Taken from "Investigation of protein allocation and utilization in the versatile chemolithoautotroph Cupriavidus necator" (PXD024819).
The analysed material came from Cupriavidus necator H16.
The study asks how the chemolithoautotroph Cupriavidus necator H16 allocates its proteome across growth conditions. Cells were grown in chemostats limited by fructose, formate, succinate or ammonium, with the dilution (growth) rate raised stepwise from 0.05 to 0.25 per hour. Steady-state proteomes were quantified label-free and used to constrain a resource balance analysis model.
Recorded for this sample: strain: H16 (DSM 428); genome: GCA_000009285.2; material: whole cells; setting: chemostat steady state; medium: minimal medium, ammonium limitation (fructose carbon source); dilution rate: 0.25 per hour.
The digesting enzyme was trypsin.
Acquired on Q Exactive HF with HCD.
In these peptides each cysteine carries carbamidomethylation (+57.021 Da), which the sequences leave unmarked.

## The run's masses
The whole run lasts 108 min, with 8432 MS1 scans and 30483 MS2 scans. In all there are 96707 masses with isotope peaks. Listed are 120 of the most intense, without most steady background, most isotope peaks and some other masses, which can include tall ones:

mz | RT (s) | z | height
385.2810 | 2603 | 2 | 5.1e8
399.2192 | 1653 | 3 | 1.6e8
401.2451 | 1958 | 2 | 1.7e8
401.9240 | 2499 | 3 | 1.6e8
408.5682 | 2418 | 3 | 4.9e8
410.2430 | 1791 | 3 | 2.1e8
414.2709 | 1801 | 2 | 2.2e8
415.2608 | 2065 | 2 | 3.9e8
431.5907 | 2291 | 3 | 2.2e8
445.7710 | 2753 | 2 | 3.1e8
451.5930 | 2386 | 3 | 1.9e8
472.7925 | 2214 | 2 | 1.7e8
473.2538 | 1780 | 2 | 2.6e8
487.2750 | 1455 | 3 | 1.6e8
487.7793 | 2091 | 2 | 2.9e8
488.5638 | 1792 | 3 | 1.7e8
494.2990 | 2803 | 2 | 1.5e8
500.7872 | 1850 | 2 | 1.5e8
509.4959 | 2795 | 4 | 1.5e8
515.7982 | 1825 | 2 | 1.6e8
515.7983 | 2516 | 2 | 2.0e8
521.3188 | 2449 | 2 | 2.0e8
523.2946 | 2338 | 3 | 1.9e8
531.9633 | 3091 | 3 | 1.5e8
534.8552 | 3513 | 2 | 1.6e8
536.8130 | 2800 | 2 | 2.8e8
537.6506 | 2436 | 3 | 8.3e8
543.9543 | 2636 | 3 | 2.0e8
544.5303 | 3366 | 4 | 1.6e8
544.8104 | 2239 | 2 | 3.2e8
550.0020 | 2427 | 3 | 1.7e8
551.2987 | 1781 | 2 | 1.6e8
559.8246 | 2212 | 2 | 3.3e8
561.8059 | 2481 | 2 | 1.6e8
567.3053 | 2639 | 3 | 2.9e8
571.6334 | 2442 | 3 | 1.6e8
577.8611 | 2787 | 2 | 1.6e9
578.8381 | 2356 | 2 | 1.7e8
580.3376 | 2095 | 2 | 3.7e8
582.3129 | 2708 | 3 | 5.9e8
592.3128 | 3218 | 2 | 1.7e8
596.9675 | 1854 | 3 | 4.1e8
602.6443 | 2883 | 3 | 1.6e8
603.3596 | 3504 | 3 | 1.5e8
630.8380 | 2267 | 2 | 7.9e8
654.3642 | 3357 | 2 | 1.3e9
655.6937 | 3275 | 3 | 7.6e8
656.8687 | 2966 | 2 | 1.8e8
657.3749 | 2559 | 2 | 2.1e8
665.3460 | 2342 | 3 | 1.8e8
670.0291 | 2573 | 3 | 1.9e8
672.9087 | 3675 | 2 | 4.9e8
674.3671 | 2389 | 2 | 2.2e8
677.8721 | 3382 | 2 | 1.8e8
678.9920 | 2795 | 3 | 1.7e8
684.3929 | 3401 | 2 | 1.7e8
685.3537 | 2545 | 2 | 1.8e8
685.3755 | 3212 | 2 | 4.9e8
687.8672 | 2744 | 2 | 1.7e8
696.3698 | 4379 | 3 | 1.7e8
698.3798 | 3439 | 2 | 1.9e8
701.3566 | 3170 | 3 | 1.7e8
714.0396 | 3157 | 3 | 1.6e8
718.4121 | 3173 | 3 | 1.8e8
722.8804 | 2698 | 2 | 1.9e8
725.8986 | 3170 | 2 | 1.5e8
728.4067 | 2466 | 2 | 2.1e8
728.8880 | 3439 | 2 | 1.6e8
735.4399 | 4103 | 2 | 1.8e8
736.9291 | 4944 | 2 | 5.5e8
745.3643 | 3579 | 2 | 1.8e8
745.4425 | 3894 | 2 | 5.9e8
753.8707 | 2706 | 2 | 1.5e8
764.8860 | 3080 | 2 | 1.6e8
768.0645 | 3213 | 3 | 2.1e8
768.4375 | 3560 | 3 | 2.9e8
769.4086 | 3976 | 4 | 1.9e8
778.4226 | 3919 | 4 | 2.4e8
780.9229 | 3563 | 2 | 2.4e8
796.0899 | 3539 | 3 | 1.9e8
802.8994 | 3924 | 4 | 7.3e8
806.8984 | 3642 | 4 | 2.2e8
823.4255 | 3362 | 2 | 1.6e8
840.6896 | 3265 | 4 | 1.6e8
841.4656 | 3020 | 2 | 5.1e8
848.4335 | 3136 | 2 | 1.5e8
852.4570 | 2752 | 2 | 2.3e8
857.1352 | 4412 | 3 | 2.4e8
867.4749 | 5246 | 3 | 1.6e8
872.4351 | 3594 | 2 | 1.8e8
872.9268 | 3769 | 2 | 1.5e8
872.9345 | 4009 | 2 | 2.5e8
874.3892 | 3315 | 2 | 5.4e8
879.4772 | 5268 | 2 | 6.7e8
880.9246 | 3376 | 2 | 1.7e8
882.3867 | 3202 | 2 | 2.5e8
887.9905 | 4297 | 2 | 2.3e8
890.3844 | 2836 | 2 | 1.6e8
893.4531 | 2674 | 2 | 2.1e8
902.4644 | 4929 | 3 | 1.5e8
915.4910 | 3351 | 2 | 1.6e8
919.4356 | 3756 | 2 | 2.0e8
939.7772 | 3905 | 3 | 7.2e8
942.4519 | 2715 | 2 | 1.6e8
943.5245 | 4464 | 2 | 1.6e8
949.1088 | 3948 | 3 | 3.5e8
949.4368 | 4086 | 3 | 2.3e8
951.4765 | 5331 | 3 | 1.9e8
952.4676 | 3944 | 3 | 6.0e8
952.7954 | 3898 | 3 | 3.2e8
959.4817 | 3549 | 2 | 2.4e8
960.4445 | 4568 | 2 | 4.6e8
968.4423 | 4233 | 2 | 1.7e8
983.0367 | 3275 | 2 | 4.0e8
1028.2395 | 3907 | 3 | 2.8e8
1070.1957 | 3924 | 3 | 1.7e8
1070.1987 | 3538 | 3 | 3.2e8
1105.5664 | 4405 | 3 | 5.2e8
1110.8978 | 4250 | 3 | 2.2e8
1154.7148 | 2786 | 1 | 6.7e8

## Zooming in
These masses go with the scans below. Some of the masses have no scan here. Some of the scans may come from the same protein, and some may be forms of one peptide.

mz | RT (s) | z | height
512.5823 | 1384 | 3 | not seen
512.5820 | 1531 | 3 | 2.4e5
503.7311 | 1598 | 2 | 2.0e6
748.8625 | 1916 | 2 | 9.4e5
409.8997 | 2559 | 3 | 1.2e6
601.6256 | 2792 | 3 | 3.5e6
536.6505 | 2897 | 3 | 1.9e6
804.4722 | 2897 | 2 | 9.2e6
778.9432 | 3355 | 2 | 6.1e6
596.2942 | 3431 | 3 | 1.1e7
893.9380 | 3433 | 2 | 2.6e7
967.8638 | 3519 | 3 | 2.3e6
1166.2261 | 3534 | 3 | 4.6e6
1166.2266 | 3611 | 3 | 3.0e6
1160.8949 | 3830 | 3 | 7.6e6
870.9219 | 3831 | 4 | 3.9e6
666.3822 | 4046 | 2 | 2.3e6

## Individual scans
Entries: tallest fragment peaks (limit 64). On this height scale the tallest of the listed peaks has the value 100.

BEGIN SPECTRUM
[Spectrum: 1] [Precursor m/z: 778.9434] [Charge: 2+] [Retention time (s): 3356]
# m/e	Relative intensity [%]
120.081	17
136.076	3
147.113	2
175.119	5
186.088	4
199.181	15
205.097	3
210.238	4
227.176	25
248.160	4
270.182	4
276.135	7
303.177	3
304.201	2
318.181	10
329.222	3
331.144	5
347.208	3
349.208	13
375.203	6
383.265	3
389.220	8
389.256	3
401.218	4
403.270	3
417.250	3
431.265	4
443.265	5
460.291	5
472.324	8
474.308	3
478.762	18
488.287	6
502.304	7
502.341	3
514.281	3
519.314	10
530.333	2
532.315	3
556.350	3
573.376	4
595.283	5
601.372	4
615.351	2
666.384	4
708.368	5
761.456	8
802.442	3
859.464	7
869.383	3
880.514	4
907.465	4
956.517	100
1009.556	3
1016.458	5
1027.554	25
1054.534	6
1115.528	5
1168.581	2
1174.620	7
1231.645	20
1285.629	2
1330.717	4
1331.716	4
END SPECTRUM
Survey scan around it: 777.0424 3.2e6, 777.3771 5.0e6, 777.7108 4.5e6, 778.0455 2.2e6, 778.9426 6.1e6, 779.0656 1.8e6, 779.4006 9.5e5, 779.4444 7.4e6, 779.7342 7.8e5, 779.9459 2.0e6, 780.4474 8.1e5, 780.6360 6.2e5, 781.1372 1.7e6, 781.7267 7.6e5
Explained peaks:
175.119	y1+ +R
472.324	y4+ +LLA
802.442	y8+
859.464	y9+ +G
956.517	y10+ +P
478.762	y10++
1027.554	y11+ +A
514.281	y11++
1174.620	y12+ +F
1231.645	y13+ +G
1330.717	y14+ +V
227.176	b2+ +LL
383.265	b4+ +VG
530.333	b5+ +F
601.372	b6+ +A
199.181	a2+
502.341	a5+
573.376	a6+
205.097	int GF
270.182	int LVG
375.203	int VGFA
417.250	int LVGF
120.081	F immonium
1331.716	y14+ iso1
Likeliest peptide: LLVGFAPGGSADLLAR
Confidence in the match: 65%
Next best: LLVGFAPGGSVDVVAR - 35%
More than one peptide fits the precursor and some of the fragments.
Probable co-eluting peptide: AGFQAIHLSEINFQALYEQR (3+), giving b3+ 276.135, y2+ 303.177, y4+ 595.283, y5+ 708.368, y7+ 907.465, b10+ 1054.534, y9+ 1168.581

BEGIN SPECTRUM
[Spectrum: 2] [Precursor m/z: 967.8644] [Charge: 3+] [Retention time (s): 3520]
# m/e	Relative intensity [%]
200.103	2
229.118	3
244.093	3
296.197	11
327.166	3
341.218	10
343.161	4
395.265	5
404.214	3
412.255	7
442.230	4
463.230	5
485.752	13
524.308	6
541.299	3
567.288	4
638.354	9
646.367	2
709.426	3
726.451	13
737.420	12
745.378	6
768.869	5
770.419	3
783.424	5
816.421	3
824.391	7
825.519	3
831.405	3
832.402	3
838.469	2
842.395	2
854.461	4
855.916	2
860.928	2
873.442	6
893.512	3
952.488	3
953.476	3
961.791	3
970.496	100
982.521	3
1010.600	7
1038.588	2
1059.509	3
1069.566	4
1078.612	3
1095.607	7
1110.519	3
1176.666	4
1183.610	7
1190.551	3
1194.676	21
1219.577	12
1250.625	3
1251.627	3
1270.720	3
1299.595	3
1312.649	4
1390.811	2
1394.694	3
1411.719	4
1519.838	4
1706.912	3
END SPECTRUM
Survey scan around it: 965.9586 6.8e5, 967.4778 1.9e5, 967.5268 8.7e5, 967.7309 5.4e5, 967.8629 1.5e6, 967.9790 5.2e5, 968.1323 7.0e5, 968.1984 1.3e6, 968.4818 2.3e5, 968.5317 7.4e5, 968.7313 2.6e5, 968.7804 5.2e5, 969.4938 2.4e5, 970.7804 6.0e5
Explained peaks:
404.214	y4+
745.378	y8+
816.421	y9+ +A
873.442	y10+ +G
970.496	y11+ +P
485.752	y11++
1069.566	y12+ +V
1183.610	y13+ +N
1312.649	y14+ +E
1411.719	y15+ +V
1706.912	y18+ +PVV
341.218	b3+ +LVQ
412.255	b4+ +A
709.426	b7+ +PLS
838.469	b8+ +E
1038.588	b10+ +SL
1095.607	b11+ +G
1194.676	b12+ +V
952.488	y11-H2O+
953.476	y11-NH3+
1394.694	y15-NH3+
1176.666	b12-H2O+
200.103	int QA
229.118	int VE
244.093	int EN
296.197	int VPV
343.161	int VEN
395.265	int VPVV
442.230	int VVEN
524.308	int PVVVE
638.354	int PVVVEN
Likeliest peptide: LVQAPLSESLGVPVVVENVPGAGGNIAADK picked at isotope +1
Confidence in the match: 99%

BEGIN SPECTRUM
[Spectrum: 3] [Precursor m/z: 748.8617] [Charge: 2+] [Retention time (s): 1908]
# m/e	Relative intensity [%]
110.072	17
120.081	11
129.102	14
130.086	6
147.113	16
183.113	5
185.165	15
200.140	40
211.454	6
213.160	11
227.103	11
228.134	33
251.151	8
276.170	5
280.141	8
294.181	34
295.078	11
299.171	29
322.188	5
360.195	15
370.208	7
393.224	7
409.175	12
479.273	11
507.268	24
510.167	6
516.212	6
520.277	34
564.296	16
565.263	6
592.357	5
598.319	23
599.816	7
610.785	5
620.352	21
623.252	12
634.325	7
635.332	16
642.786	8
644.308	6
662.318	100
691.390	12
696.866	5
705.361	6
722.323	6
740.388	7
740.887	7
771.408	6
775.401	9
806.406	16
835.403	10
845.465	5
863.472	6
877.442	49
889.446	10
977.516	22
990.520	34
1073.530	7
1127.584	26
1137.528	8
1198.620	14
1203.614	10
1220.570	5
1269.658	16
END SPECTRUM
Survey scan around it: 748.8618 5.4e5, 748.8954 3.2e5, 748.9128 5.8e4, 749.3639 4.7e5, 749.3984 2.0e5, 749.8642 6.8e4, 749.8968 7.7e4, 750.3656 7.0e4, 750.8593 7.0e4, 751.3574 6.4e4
Explained peaks: nothing assigned
Likeliest peptide: unassigned
Some peaks fit a peptide that may have been co-isolated: NIAAHLATANPEFK (2+), giving y1+ 147.113, b2+ 228.134, y2+ 294.181, b3+ 299.171, b4+ 370.208, b5+ 507.268, y4+ 520.277, b6+ 620.352, b7+ 691.390, y6+ 705.361, y7+ 806.406, b9+ 863.472, y8+ 877.442, b10+ 977.516, y9+ 990.520, y10+ 1127.584, y11+ 1198.620, b12+ 1203.614, y12+ 1269.658

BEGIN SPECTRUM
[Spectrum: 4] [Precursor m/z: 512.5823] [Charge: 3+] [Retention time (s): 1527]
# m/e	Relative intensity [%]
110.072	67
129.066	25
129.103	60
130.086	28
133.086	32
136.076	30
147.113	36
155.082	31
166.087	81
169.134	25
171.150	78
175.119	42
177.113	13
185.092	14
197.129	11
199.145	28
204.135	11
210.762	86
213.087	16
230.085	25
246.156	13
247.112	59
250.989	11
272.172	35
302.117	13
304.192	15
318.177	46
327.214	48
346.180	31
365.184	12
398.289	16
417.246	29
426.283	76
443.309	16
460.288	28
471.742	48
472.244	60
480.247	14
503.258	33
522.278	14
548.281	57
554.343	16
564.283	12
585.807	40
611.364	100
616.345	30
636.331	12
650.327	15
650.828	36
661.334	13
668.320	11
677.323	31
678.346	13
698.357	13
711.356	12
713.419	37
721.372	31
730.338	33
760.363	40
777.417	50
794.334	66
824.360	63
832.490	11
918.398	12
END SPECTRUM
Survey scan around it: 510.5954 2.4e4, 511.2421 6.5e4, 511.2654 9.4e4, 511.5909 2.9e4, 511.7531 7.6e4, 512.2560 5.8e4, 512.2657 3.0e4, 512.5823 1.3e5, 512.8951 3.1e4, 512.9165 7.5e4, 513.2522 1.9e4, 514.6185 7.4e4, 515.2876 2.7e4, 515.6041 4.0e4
Explained peaks:
147.113	y1+ +K
204.135	y2+ +G
318.177	y4+ +GG
417.246	y5+ +V
564.283	y6+ +M[Oxidation]
794.334	y8+ +DD
327.214	b3+ +RGI
426.283	b4+ +V
554.343	b5+ +Q
611.364	b6+ +G
129.103	y1-H2O+
130.086	y1-NH3+
730.338	y8-CH4SO+
918.398	y10-CH4SO+
398.289	a4+
Likeliest peptide: RGIVQGMDDM[Oxidation]VGGGK
Confidence in the match: 95%

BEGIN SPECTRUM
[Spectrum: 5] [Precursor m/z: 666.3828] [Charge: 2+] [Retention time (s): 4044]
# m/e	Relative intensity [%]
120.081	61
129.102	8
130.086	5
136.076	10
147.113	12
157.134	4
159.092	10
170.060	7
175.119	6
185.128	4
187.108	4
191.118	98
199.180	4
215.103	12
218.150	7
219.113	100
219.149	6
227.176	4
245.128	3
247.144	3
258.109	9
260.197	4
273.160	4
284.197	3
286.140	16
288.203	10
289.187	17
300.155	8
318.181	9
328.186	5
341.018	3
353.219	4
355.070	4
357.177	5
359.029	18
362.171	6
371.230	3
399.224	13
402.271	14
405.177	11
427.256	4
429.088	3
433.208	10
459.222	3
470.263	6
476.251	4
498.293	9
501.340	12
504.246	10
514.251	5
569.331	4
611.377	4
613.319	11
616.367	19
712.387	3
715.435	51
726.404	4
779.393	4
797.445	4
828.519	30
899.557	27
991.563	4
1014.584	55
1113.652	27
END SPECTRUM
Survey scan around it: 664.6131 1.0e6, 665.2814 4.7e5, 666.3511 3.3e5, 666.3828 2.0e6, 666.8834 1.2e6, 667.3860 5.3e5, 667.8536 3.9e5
Explained peaks:
147.113	y1+ +K
218.150	y2+ +A
289.187	y3+ +A
402.271	y4+ +L
501.340	y5+ +V
616.367	y6+ +D
715.435	y7+ +V
828.519	y8+ +I
899.557	y9+ +A
1014.584	y10+ +D
1113.652	y11+ +V
219.113	b2+ +AF
318.181	b3+ +V
433.208	b4+ +D
504.246	b5+ +A
129.102	y1-H2O+
130.086	y1-NH3+
191.118	a2+
476.251	a5+
157.134	int AI-CO
185.128	int AI
187.108	int VD-CO
215.103	int VD
219.149	int FV-CO
247.144	int FV
284.197	int AIV
286.140	int VDA
300.155	int DAI
328.186	int IVD
362.171	int FVD
399.224	int VDAI
427.256	int IVDV
120.081	F immonium
Likeliest peptide: AFVDAIVDVLAAK
Confidence in the match: 99%

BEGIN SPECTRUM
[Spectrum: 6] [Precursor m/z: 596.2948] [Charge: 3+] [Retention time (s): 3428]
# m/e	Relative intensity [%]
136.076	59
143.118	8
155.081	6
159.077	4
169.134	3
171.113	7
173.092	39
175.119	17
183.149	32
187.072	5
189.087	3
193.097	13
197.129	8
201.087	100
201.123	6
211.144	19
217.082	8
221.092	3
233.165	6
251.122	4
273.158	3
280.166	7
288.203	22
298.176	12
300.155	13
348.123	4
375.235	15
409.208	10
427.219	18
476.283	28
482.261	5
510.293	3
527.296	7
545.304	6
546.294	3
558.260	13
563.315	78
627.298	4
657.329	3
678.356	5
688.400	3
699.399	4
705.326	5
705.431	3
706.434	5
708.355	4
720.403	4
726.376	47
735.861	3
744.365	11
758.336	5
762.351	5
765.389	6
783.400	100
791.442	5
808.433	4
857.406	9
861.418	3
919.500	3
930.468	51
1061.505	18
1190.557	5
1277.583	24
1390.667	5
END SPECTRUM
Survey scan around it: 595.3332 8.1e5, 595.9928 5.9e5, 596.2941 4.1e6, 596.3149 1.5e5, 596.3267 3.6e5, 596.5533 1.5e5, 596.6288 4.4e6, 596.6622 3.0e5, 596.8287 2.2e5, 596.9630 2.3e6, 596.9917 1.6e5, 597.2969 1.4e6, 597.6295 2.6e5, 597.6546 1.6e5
Explained peaks:
175.119	y1+ +R
288.203	y2+ +L
375.235	y3+ +S
476.283	y4+ +T
563.315	y5+ +S
783.400	y7+ +GY
930.468	y8+ +F
1190.557	y10+ +EM
1277.583	y11+ +S
1390.667	y12+ +L
744.365	y13++ +P
201.087	b2+ +AE
300.155	b3+ +V
510.293	b5+ +PL
857.406	b8+ +SEM
1061.505	b10+ +FG
545.304	y5-H2O+
546.294	y5-NH3+
273.158	y5-H2O++
765.389	y7-H2O+
708.355	b7-H2O+
173.092	a2+
169.134	int VP-CO
183.149	int PL-CO
189.087	int ST
193.097	int GY-CO
197.129	int VP
201.123	int LS
211.144	int PL
217.082	int SE
221.092	int GY
280.166	int PLS-H2O
298.176	int PLS
348.123	int SEM
427.219	int PLSE
558.260	int PLSEM
705.326	int PLSEMF
136.076	Y immonium
Likeliest peptide: AEVPLSEMFGYSTSLR
Confidence in the match: 99%

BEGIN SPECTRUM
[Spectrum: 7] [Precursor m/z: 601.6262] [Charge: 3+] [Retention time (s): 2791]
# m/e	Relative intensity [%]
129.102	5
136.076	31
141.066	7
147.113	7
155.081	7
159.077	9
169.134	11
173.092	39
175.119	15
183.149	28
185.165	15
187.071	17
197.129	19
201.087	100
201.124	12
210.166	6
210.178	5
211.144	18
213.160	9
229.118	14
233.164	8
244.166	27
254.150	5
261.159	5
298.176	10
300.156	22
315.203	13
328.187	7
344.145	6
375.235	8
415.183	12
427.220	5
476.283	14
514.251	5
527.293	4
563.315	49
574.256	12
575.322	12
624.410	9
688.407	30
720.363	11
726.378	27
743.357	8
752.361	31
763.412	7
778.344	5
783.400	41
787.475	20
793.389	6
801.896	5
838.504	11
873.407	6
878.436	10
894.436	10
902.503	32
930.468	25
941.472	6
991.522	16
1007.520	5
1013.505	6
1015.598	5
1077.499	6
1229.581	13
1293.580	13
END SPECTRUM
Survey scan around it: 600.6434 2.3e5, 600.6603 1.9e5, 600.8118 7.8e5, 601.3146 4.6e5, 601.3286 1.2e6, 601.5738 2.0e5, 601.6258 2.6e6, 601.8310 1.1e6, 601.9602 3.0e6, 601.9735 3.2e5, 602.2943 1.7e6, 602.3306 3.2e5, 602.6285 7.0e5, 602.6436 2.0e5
Against scan 6, this peptide measures about 15.99 Da heavier. Shared peaks include that scan's b2+, b3+, y1+, y3+, y4+, y5+, y7+ and y8+. Moved by the same mass, divided by the ion's charge: scan 6's b8+ to 873.407, b10+ to 1077.499, y11+ to 1293.580, y13++ to 752.361.
Explained peaks:
175.119	y1+ +R
375.235	y3+ +SL
476.283	y4+ +T
563.315	y5+ +S
783.400	y7+ +GY
930.468	y8+ +F
1293.580	y11+ +SEM[Oxidation]
752.361	y13++ +PL
801.896	y14++ +V
201.087	b2+ +AE
300.156	b3+ +V
873.407	b8+
1077.499	b10+ +FG
1013.505	y9-CH4SO+
1229.581	y11-CH4SO+
720.363	y13-CH4SO++
743.357	y13-H2O++
793.389	y14-NH3++
173.092	a2+
169.134	int VP-CO
183.149	int PL-CO
197.129	int VP
201.124	int LS
211.144	int PL
229.118	int EV
298.176	int PLS
427.220	int PLSE
574.256	int PLSEM[Oxidation]
136.076	Y immonium
Likeliest peptide: AEVPLSEM[Oxidation]FGYSTSLR
Confidence in the match: 99%
Probable co-eluting peptide: ADLDVIM[Oxidation]IAPK (2+), giving y1+ 147.113, b2+ 187.071, y2+ 244.166, y3+ 315.203, b4+ 415.183, b5+ 514.251, y5+ 575.322, y6+ 688.407, y7+ 787.475, y8+ 902.503

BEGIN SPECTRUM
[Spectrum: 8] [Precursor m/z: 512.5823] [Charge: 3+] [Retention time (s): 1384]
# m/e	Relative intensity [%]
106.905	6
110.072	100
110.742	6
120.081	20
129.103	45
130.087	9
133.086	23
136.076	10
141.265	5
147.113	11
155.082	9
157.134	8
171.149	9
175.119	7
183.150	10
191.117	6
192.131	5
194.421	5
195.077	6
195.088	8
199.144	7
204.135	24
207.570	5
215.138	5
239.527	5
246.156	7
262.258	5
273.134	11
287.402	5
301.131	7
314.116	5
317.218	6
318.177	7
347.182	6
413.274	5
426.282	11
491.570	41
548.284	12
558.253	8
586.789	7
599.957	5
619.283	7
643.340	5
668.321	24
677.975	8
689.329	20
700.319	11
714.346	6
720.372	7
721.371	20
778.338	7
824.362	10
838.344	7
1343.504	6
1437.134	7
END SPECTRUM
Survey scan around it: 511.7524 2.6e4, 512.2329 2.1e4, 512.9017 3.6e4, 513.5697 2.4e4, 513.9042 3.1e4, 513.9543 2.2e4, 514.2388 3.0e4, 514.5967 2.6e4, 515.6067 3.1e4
Same precursor as scan 4, but 2 min earlier. A modification may sit on another residue here, which would move the fragments between the two sites. Shared peaks include that scan's b4+, y1+, y2+ and y4+.
Explained peaks:
147.113	y1+ +K
204.135	y2+ +G
318.177	y4+ +GG
548.284	y6+ +MV
778.338	y8+ +DD
426.282	b4+
129.103	y1-H2O+
130.087	y1-NH3+
Likeliest peptide: RGIVQGM[Oxidation]DDMVGGGK
Confidence in the match: 90%

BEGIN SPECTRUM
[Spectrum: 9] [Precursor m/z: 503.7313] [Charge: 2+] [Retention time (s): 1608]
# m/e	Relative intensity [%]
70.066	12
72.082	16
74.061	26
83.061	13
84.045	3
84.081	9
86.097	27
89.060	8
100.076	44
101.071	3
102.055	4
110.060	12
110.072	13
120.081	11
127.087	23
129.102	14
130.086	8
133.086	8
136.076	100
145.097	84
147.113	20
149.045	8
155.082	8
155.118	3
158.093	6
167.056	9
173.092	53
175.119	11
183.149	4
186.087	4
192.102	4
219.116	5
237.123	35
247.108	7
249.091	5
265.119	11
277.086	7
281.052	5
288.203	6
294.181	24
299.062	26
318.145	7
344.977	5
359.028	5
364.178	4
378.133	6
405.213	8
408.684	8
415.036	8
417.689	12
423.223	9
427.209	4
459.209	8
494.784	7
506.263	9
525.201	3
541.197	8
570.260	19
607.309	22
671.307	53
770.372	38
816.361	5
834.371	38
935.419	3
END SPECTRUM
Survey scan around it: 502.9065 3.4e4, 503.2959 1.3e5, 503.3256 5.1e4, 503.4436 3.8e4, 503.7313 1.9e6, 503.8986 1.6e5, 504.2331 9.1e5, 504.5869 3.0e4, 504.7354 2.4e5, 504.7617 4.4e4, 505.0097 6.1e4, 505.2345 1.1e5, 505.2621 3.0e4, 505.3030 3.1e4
Explained peaks:
147.113	y1+ +K
294.181	y2+ +F
423.223	y3+ +E
570.260	y4+ +M[Oxidation]
671.307	y5+ +T
834.371	y6+ +Y
417.689	y6++
935.419	y7+ +T
173.092	b2+ +AT
129.102	y1-H2O+
130.086	y1-NH3+
405.213	y3-H2O+
506.263	y4-CH4SO+
607.309	y5-CH4SO+
770.372	y6-CH4SO+
816.361	y6-H2O+
408.684	y6-H2O++
459.209	y7-H2O++
155.082	b2-H2O+
318.145	b3-H2O+
145.097	a2+
237.123	int TY-CO
247.108	int TY-H2O
249.091	int TM[Oxidation]
265.119	int TY
277.086	int M[Oxidation]E
378.133	int TM[Oxidation]E
525.201	int TM[Oxidation]EF
541.197	int YTM[Oxidation]E
74.061	T immonium
84.045	E-H2O immonium
84.081	K-NH3 immonium
102.055	E immonium
120.081	F immonium
136.076	Y immonium
Likeliest peptide: ATYTM[Oxidation]EFK
Confidence in the match: 99%

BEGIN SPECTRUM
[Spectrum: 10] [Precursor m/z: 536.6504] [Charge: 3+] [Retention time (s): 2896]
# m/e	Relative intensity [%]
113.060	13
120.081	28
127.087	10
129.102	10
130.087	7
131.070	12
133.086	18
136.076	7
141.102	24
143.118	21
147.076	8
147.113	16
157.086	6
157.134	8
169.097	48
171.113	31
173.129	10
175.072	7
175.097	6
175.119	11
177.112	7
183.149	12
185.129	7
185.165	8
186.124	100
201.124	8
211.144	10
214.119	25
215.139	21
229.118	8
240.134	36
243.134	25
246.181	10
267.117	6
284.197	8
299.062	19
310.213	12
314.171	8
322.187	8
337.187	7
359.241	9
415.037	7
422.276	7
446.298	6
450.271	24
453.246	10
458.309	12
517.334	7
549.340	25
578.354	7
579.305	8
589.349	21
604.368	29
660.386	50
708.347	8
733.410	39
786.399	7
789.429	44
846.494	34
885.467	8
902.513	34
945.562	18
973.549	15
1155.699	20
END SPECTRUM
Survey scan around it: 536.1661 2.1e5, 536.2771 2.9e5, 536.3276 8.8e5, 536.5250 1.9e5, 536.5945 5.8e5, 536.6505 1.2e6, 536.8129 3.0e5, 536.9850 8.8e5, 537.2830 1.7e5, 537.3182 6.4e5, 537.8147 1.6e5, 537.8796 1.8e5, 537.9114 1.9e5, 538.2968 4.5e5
Explained peaks:
147.113	y1+ +K
246.181	y2+ +V
173.129	y3++ +V
446.298	y4+ +T
517.334	y5+ +A
604.368	y6+ +S
733.410	y7+ +E
846.494	y8+ +I
945.562	y9+ +V
1155.699	y11+ +PI
578.354	y11++
214.119	b2+ +NV
453.246	b5+ +PAA
129.102	y1-H2O+
130.087	y1-NH3+
215.139	y4-NH3++
186.124	a2+
240.134	int PAA
310.213	int PIV
337.187	int PAAP
450.271	int PAAPI
549.340	int PAAPIV
Likeliest peptide: NVPAAPIVIESATVVK
Confidence in the match: 99%
Probable co-eluting peptide: VALEAMVLAR (2+), giving b2+ 171.113, y1+ 175.119, b3+ 284.197, y3+ 359.241, y4+ 458.309, y5+ 589.349, y6+ 660.386, y7+ 789.429, y8+ 902.513, y9+ 973.549

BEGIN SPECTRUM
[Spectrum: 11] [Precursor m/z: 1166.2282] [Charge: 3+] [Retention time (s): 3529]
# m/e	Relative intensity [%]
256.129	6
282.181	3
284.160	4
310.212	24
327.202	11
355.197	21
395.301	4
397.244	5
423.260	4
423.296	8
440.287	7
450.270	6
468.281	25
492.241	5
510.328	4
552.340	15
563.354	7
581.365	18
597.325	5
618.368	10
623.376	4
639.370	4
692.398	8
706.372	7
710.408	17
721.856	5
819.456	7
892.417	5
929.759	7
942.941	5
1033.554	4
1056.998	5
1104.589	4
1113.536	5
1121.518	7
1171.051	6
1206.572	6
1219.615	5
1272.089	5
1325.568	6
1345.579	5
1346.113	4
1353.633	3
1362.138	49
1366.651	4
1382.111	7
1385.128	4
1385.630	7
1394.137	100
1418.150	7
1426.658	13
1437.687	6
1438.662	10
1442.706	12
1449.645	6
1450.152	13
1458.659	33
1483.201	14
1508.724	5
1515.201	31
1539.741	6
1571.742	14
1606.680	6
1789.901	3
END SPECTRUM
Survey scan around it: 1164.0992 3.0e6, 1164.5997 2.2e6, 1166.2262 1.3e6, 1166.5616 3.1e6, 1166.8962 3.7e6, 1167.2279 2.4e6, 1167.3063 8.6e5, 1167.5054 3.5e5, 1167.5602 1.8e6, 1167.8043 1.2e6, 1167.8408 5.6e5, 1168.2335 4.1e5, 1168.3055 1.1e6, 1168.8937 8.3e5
Explained peaks:
618.368	y5+
1442.706	y13+
721.856	y13++
892.417	y16++ +PED
942.941	y17++ +T
1056.998	y19++ +VE
1121.518	y20++ +E
1171.051	y21++ +V
1206.572	y22++ +A
1272.089	y23++ +M
1394.137	y25++ +PM[Oxidation]
1458.659	y26++ +E
1515.201	y27++ +L
1571.742	y28++ +L
1113.536	y30+++ +PV
256.129	b3+ +ASP
355.197	b4+ +V
468.281	b5+ +L
581.365	b6+ +L
710.408	b7+ +E
1362.138	y25-CH4SO++
1385.128	y25-H2O++
1385.630	y25-NH3++
1426.658	y26-CH4SO++
1449.645	y26-H2O++
1450.152	y26-NH3++
1483.201	y27-CH4SO++
1539.741	y28-CH4SO++
450.270	b5-H2O+
563.354	b6-H2O+
692.398	b7-H2O+
327.202	a4+
440.287	a5+
284.160	int SPV
310.212	int PVL
397.244	int SPVL
423.296	int PVLL
552.340	int PVLLE
Likeliest peptide: ASPVLLEPM[Oxidation]MAVEVETPEDYTGTVMGDLSSRR
Confidence in the match: 80%
Next best: ASPVLLEPMM[Oxidation]AVEVETPEDYTGTVMGDLSSRR - 5%
These differ only in where the modification sits.

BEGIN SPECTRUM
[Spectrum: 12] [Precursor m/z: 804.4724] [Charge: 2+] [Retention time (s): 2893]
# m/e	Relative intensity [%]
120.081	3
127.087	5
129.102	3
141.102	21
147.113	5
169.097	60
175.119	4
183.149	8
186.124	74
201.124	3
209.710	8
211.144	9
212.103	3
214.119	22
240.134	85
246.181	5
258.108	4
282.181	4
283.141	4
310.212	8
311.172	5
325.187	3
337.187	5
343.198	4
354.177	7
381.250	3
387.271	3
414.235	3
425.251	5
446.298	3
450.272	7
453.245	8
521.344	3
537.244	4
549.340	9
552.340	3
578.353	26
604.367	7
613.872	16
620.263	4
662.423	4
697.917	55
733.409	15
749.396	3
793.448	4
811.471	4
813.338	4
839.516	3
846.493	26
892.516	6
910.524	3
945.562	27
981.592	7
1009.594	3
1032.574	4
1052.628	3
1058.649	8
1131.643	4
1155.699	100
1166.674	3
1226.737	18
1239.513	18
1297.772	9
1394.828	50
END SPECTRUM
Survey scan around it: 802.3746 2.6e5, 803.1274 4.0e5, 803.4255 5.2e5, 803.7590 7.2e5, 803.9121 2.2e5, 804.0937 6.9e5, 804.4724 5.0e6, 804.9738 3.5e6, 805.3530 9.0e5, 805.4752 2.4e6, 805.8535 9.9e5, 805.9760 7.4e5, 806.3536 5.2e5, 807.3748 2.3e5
The same neutral mass as scan 10, at another charge and at about the same time. Shared peaks include scan 10's y2+, y4+, y6+, y7+, y8+, y9+, y11+ and y11++.
Explained peaks:
147.113	y1+ +K
246.181	y2+ +V
446.298	y4+ +TV
604.367	y6+ +SA
733.409	y7+ +E
846.493	y8+ +I
945.562	y9+ +V
1058.649	y10+ +I
1155.699	y11+ +P
578.353	y11++
1226.737	y12+ +A
613.872	y12++
1297.772	y13+ +A
1394.828	y14+ +P
697.917	y14++
214.119	b2+ +NV
311.172	b3+ +P
453.245	b5+ +AA
129.102	y1-H2O+
186.124	a2+
425.251	a5+
141.102	int PA-CO
169.097	int PA
183.149	int PI-CO
201.124	int TV
211.144	int PI
240.134	int PAA
282.181	int API
310.212	int PIV
337.187	int PAAP
381.250	int APIV
450.272	int PAAPI
549.340	int PAAPIV
552.340	int PIVIE
Likeliest peptide: NVPAAPIVIESATVVK
Confidence in the match: 99%

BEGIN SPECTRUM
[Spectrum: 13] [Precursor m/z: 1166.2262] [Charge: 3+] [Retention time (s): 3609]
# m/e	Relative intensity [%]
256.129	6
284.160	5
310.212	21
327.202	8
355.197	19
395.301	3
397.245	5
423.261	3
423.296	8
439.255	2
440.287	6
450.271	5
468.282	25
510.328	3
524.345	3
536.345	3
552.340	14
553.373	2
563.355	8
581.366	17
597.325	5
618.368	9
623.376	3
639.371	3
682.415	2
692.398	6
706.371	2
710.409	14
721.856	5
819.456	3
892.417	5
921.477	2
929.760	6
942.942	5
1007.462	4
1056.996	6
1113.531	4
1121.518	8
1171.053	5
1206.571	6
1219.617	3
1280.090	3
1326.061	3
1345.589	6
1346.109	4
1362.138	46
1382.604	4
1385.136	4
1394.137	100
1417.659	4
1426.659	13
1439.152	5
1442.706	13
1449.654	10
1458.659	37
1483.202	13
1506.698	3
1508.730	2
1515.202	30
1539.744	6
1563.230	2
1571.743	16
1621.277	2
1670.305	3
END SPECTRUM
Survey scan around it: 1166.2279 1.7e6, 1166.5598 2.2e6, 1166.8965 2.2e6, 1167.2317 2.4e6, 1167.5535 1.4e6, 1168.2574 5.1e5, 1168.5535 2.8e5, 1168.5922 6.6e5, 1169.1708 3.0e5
Explained peaks:
618.368	y5+
1442.706	y13+
721.856	y13++
892.417	y16++ +PED
942.942	y17++ +T
1007.462	y18++ +E
1056.996	y19++ +V
1121.518	y20++ +E
1171.053	y21++ +V
1206.571	y22++ +A
1280.090	y23++ +M[Oxidation]
1394.137	y25++ +PM
1458.659	y26++ +E
1515.202	y27++ +L
1571.743	y28++ +L
1621.277	y29++ +V
1113.531	y30+++ +P
256.129	b3+ +ASP
355.197	b4+ +V
468.282	b5+ +L
581.366	b6+ +L
710.409	b7+ +E
1362.138	y25-CH4SO++
1385.136	y25-H2O++
1426.659	y26-CH4SO++
1449.654	y26-H2O++
1483.202	y27-CH4SO++
1506.698	y27-NH3++
1539.744	y28-CH4SO++
1563.230	y28-NH3++
450.271	b5-H2O+
563.355	b6-H2O+
692.398	b7-H2O+
327.202	a4+
440.287	a5+
553.373	a6+
682.415	a7+
284.160	int SPV
310.212	int PVL
397.245	int SPVL
423.296	int PVLL
552.340	int PVLLE
Likeliest peptide: ASPVLLEPMM[Oxidation]AVEVETPEDYTGTVMGDLSSRR
Confidence in the match: 95%

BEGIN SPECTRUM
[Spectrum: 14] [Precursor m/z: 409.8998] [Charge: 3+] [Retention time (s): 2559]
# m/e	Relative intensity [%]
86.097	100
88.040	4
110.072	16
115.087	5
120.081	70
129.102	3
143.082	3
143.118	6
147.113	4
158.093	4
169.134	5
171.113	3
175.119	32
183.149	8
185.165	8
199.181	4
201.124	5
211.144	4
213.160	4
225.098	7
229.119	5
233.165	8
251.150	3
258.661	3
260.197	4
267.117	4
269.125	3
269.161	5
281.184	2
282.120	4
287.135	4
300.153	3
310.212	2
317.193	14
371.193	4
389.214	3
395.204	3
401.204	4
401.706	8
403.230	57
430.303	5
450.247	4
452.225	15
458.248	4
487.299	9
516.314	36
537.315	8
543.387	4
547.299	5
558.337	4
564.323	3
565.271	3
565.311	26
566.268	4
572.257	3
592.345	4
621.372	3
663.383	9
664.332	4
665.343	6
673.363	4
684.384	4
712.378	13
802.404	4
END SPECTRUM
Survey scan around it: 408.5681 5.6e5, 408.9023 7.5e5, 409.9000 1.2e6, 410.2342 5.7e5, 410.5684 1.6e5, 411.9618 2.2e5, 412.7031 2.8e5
Explained peaks:
175.119	y1+ +R
403.230	y3+ +VE
516.314	y4+ +I
258.661	y4++
663.383	y5+ +F
225.098	b2+ +SH
282.120	b3+ +G
395.204	b4+ +L
452.225	b5+ +G
565.311	b6+ +L
712.378	b7+ +F
158.093	y1-NH3+
287.135	y2-NH3+
547.299	b6-H2O+
537.315	a6+
684.384	a7+
143.118	int GL-CO
171.113	int GL
185.165	int IV-CO
201.124	int VE-CO
213.160	int IV
229.119	int VE
86.097	L/I immonium
110.072	H immonium
120.081	F immonium
Likeliest peptide: SHGLGLFIVER
Confidence in the match: 99%

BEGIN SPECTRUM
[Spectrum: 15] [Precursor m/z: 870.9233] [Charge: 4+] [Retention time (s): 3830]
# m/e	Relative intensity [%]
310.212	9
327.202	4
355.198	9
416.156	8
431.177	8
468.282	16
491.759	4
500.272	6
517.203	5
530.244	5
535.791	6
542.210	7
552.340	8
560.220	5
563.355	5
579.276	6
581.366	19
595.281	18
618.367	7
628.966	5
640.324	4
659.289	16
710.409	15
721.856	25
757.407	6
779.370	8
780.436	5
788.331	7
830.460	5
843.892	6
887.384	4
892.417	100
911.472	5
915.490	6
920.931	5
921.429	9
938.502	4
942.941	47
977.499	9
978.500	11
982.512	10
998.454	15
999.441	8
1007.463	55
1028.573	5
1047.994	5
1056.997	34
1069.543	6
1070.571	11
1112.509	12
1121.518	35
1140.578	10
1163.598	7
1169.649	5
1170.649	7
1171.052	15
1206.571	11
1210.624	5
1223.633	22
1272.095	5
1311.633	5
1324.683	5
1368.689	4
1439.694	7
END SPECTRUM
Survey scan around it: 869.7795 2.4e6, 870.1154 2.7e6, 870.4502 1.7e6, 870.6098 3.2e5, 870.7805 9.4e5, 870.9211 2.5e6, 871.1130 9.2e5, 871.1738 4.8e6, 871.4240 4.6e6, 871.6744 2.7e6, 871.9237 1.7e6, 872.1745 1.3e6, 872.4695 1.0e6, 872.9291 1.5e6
Compared with scan 13, this peptide measures about 15.99 Da lighter. Recurring here: that scan's y13++, y16++, y17++, y18++, y19++, y20++, y21++ and y22++. Shifted by that mass, divided by the ion's charge: that scan's y23++ to 1272.095.
Explained peaks:
618.367	y5+
640.324	y12++
721.856	y13++ +Y
779.370	y14++ +D
843.892	y15++ +E
892.417	y16++ +P
595.281	y16+++
942.941	y17++ +T
628.966	y17+++
1007.463	y18++ +E
1056.997	y19++ +V
1121.518	y20++ +E
1171.052	y21++ +V
1206.571	y22++ +A
1272.095	y23++ +M
355.198	b4+
468.282	b5+ +L
581.366	b6+ +L
710.409	b7+ +E
938.502	b9+ +PM
1069.543	b10+ +M
1140.578	b11+ +A
1368.689	b13+ +VE
998.454	y18-H2O++
1047.994	y19-H2O++
1112.509	y20-H2O++
563.355	b6-H2O+
327.202	a4+
310.212	int PVL
431.177	int PMMA
530.244	int PMMAV
552.340	int PVLLE
659.289	int PMMAVE
Likeliest peptide: ASPVLLEPMMAVEVETPEDYTGTVMGDLSSRR
Confidence in the match: 99%
Probable co-eluting peptide: NDWTPFLLTGDEFGK (2+), giving b3+ 416.156, b4+ 517.203, y11+ 1223.633, y12+ 1324.683

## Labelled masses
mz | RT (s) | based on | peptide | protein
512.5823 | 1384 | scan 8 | RGIVQGM[Oxidation]DDMVGGGK | fusA
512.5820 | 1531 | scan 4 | RGIVQGMDDM[Oxidation]VGGGK | fusA
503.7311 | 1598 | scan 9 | ATYTM[Oxidation]EFK | fusA
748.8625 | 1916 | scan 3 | unassigned | -
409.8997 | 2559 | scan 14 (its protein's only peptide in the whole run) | SHGLGLFIVER | Acyl-CoA dehydrogenase (Q0K3P7) (rests on one peptide)
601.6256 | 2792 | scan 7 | AEVPLSEM[Oxidation]FGYSTSLR | fusA
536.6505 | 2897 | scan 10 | NVPAAPIVIESATVVK | ppiA
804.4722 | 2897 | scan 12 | NVPAAPIVIESATVVK | ppiA
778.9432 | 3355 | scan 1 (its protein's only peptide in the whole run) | LLVGFAPGGSADLLAR (uncertain) | Probable extra-cytoplasmic solute receptor (Q0K9C2), if the peptide is right (rests on one peptide)
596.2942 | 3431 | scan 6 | AEVPLSEMFGYSTSLR | fusA
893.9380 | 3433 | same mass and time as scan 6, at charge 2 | AEVPLSEMFGYSTSLR | fusA
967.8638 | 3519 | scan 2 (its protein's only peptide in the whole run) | LVQAPLSESLGVPVVVENVPGAGGNIAADK picked at isotope +1 | Probable extra-cytoplasmic solute receptor (Q0K9C2) (rests on one peptide)
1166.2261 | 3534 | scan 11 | ASPVLLEPM[Oxidation]MAVEVETPEDYTGTVMGDLSSRR (site uncertain) | fusA
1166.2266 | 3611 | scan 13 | ASPVLLEPMM[Oxidation]AVEVETPEDYTGTVMGDLSSRR | fusA
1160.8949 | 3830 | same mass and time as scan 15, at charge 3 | ASPVLLEPMMAVEVETPEDYTGTVMGDLSSRR | fusA
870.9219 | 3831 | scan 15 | ASPVLLEPMMAVEVETPEDYTGTVMGDLSSRR | fusA
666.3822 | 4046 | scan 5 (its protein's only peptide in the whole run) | AFVDAIVDVLAAK | tsaD (rests on one peptide)

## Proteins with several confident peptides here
- Scans 4, 6, 7, 8, 9, 11, 13 and 15: 4 peptides of Elongation factor G (fusA, Q0K611). These scans cover residues 605-650, 654-669 and 676-683 of its 702 residues.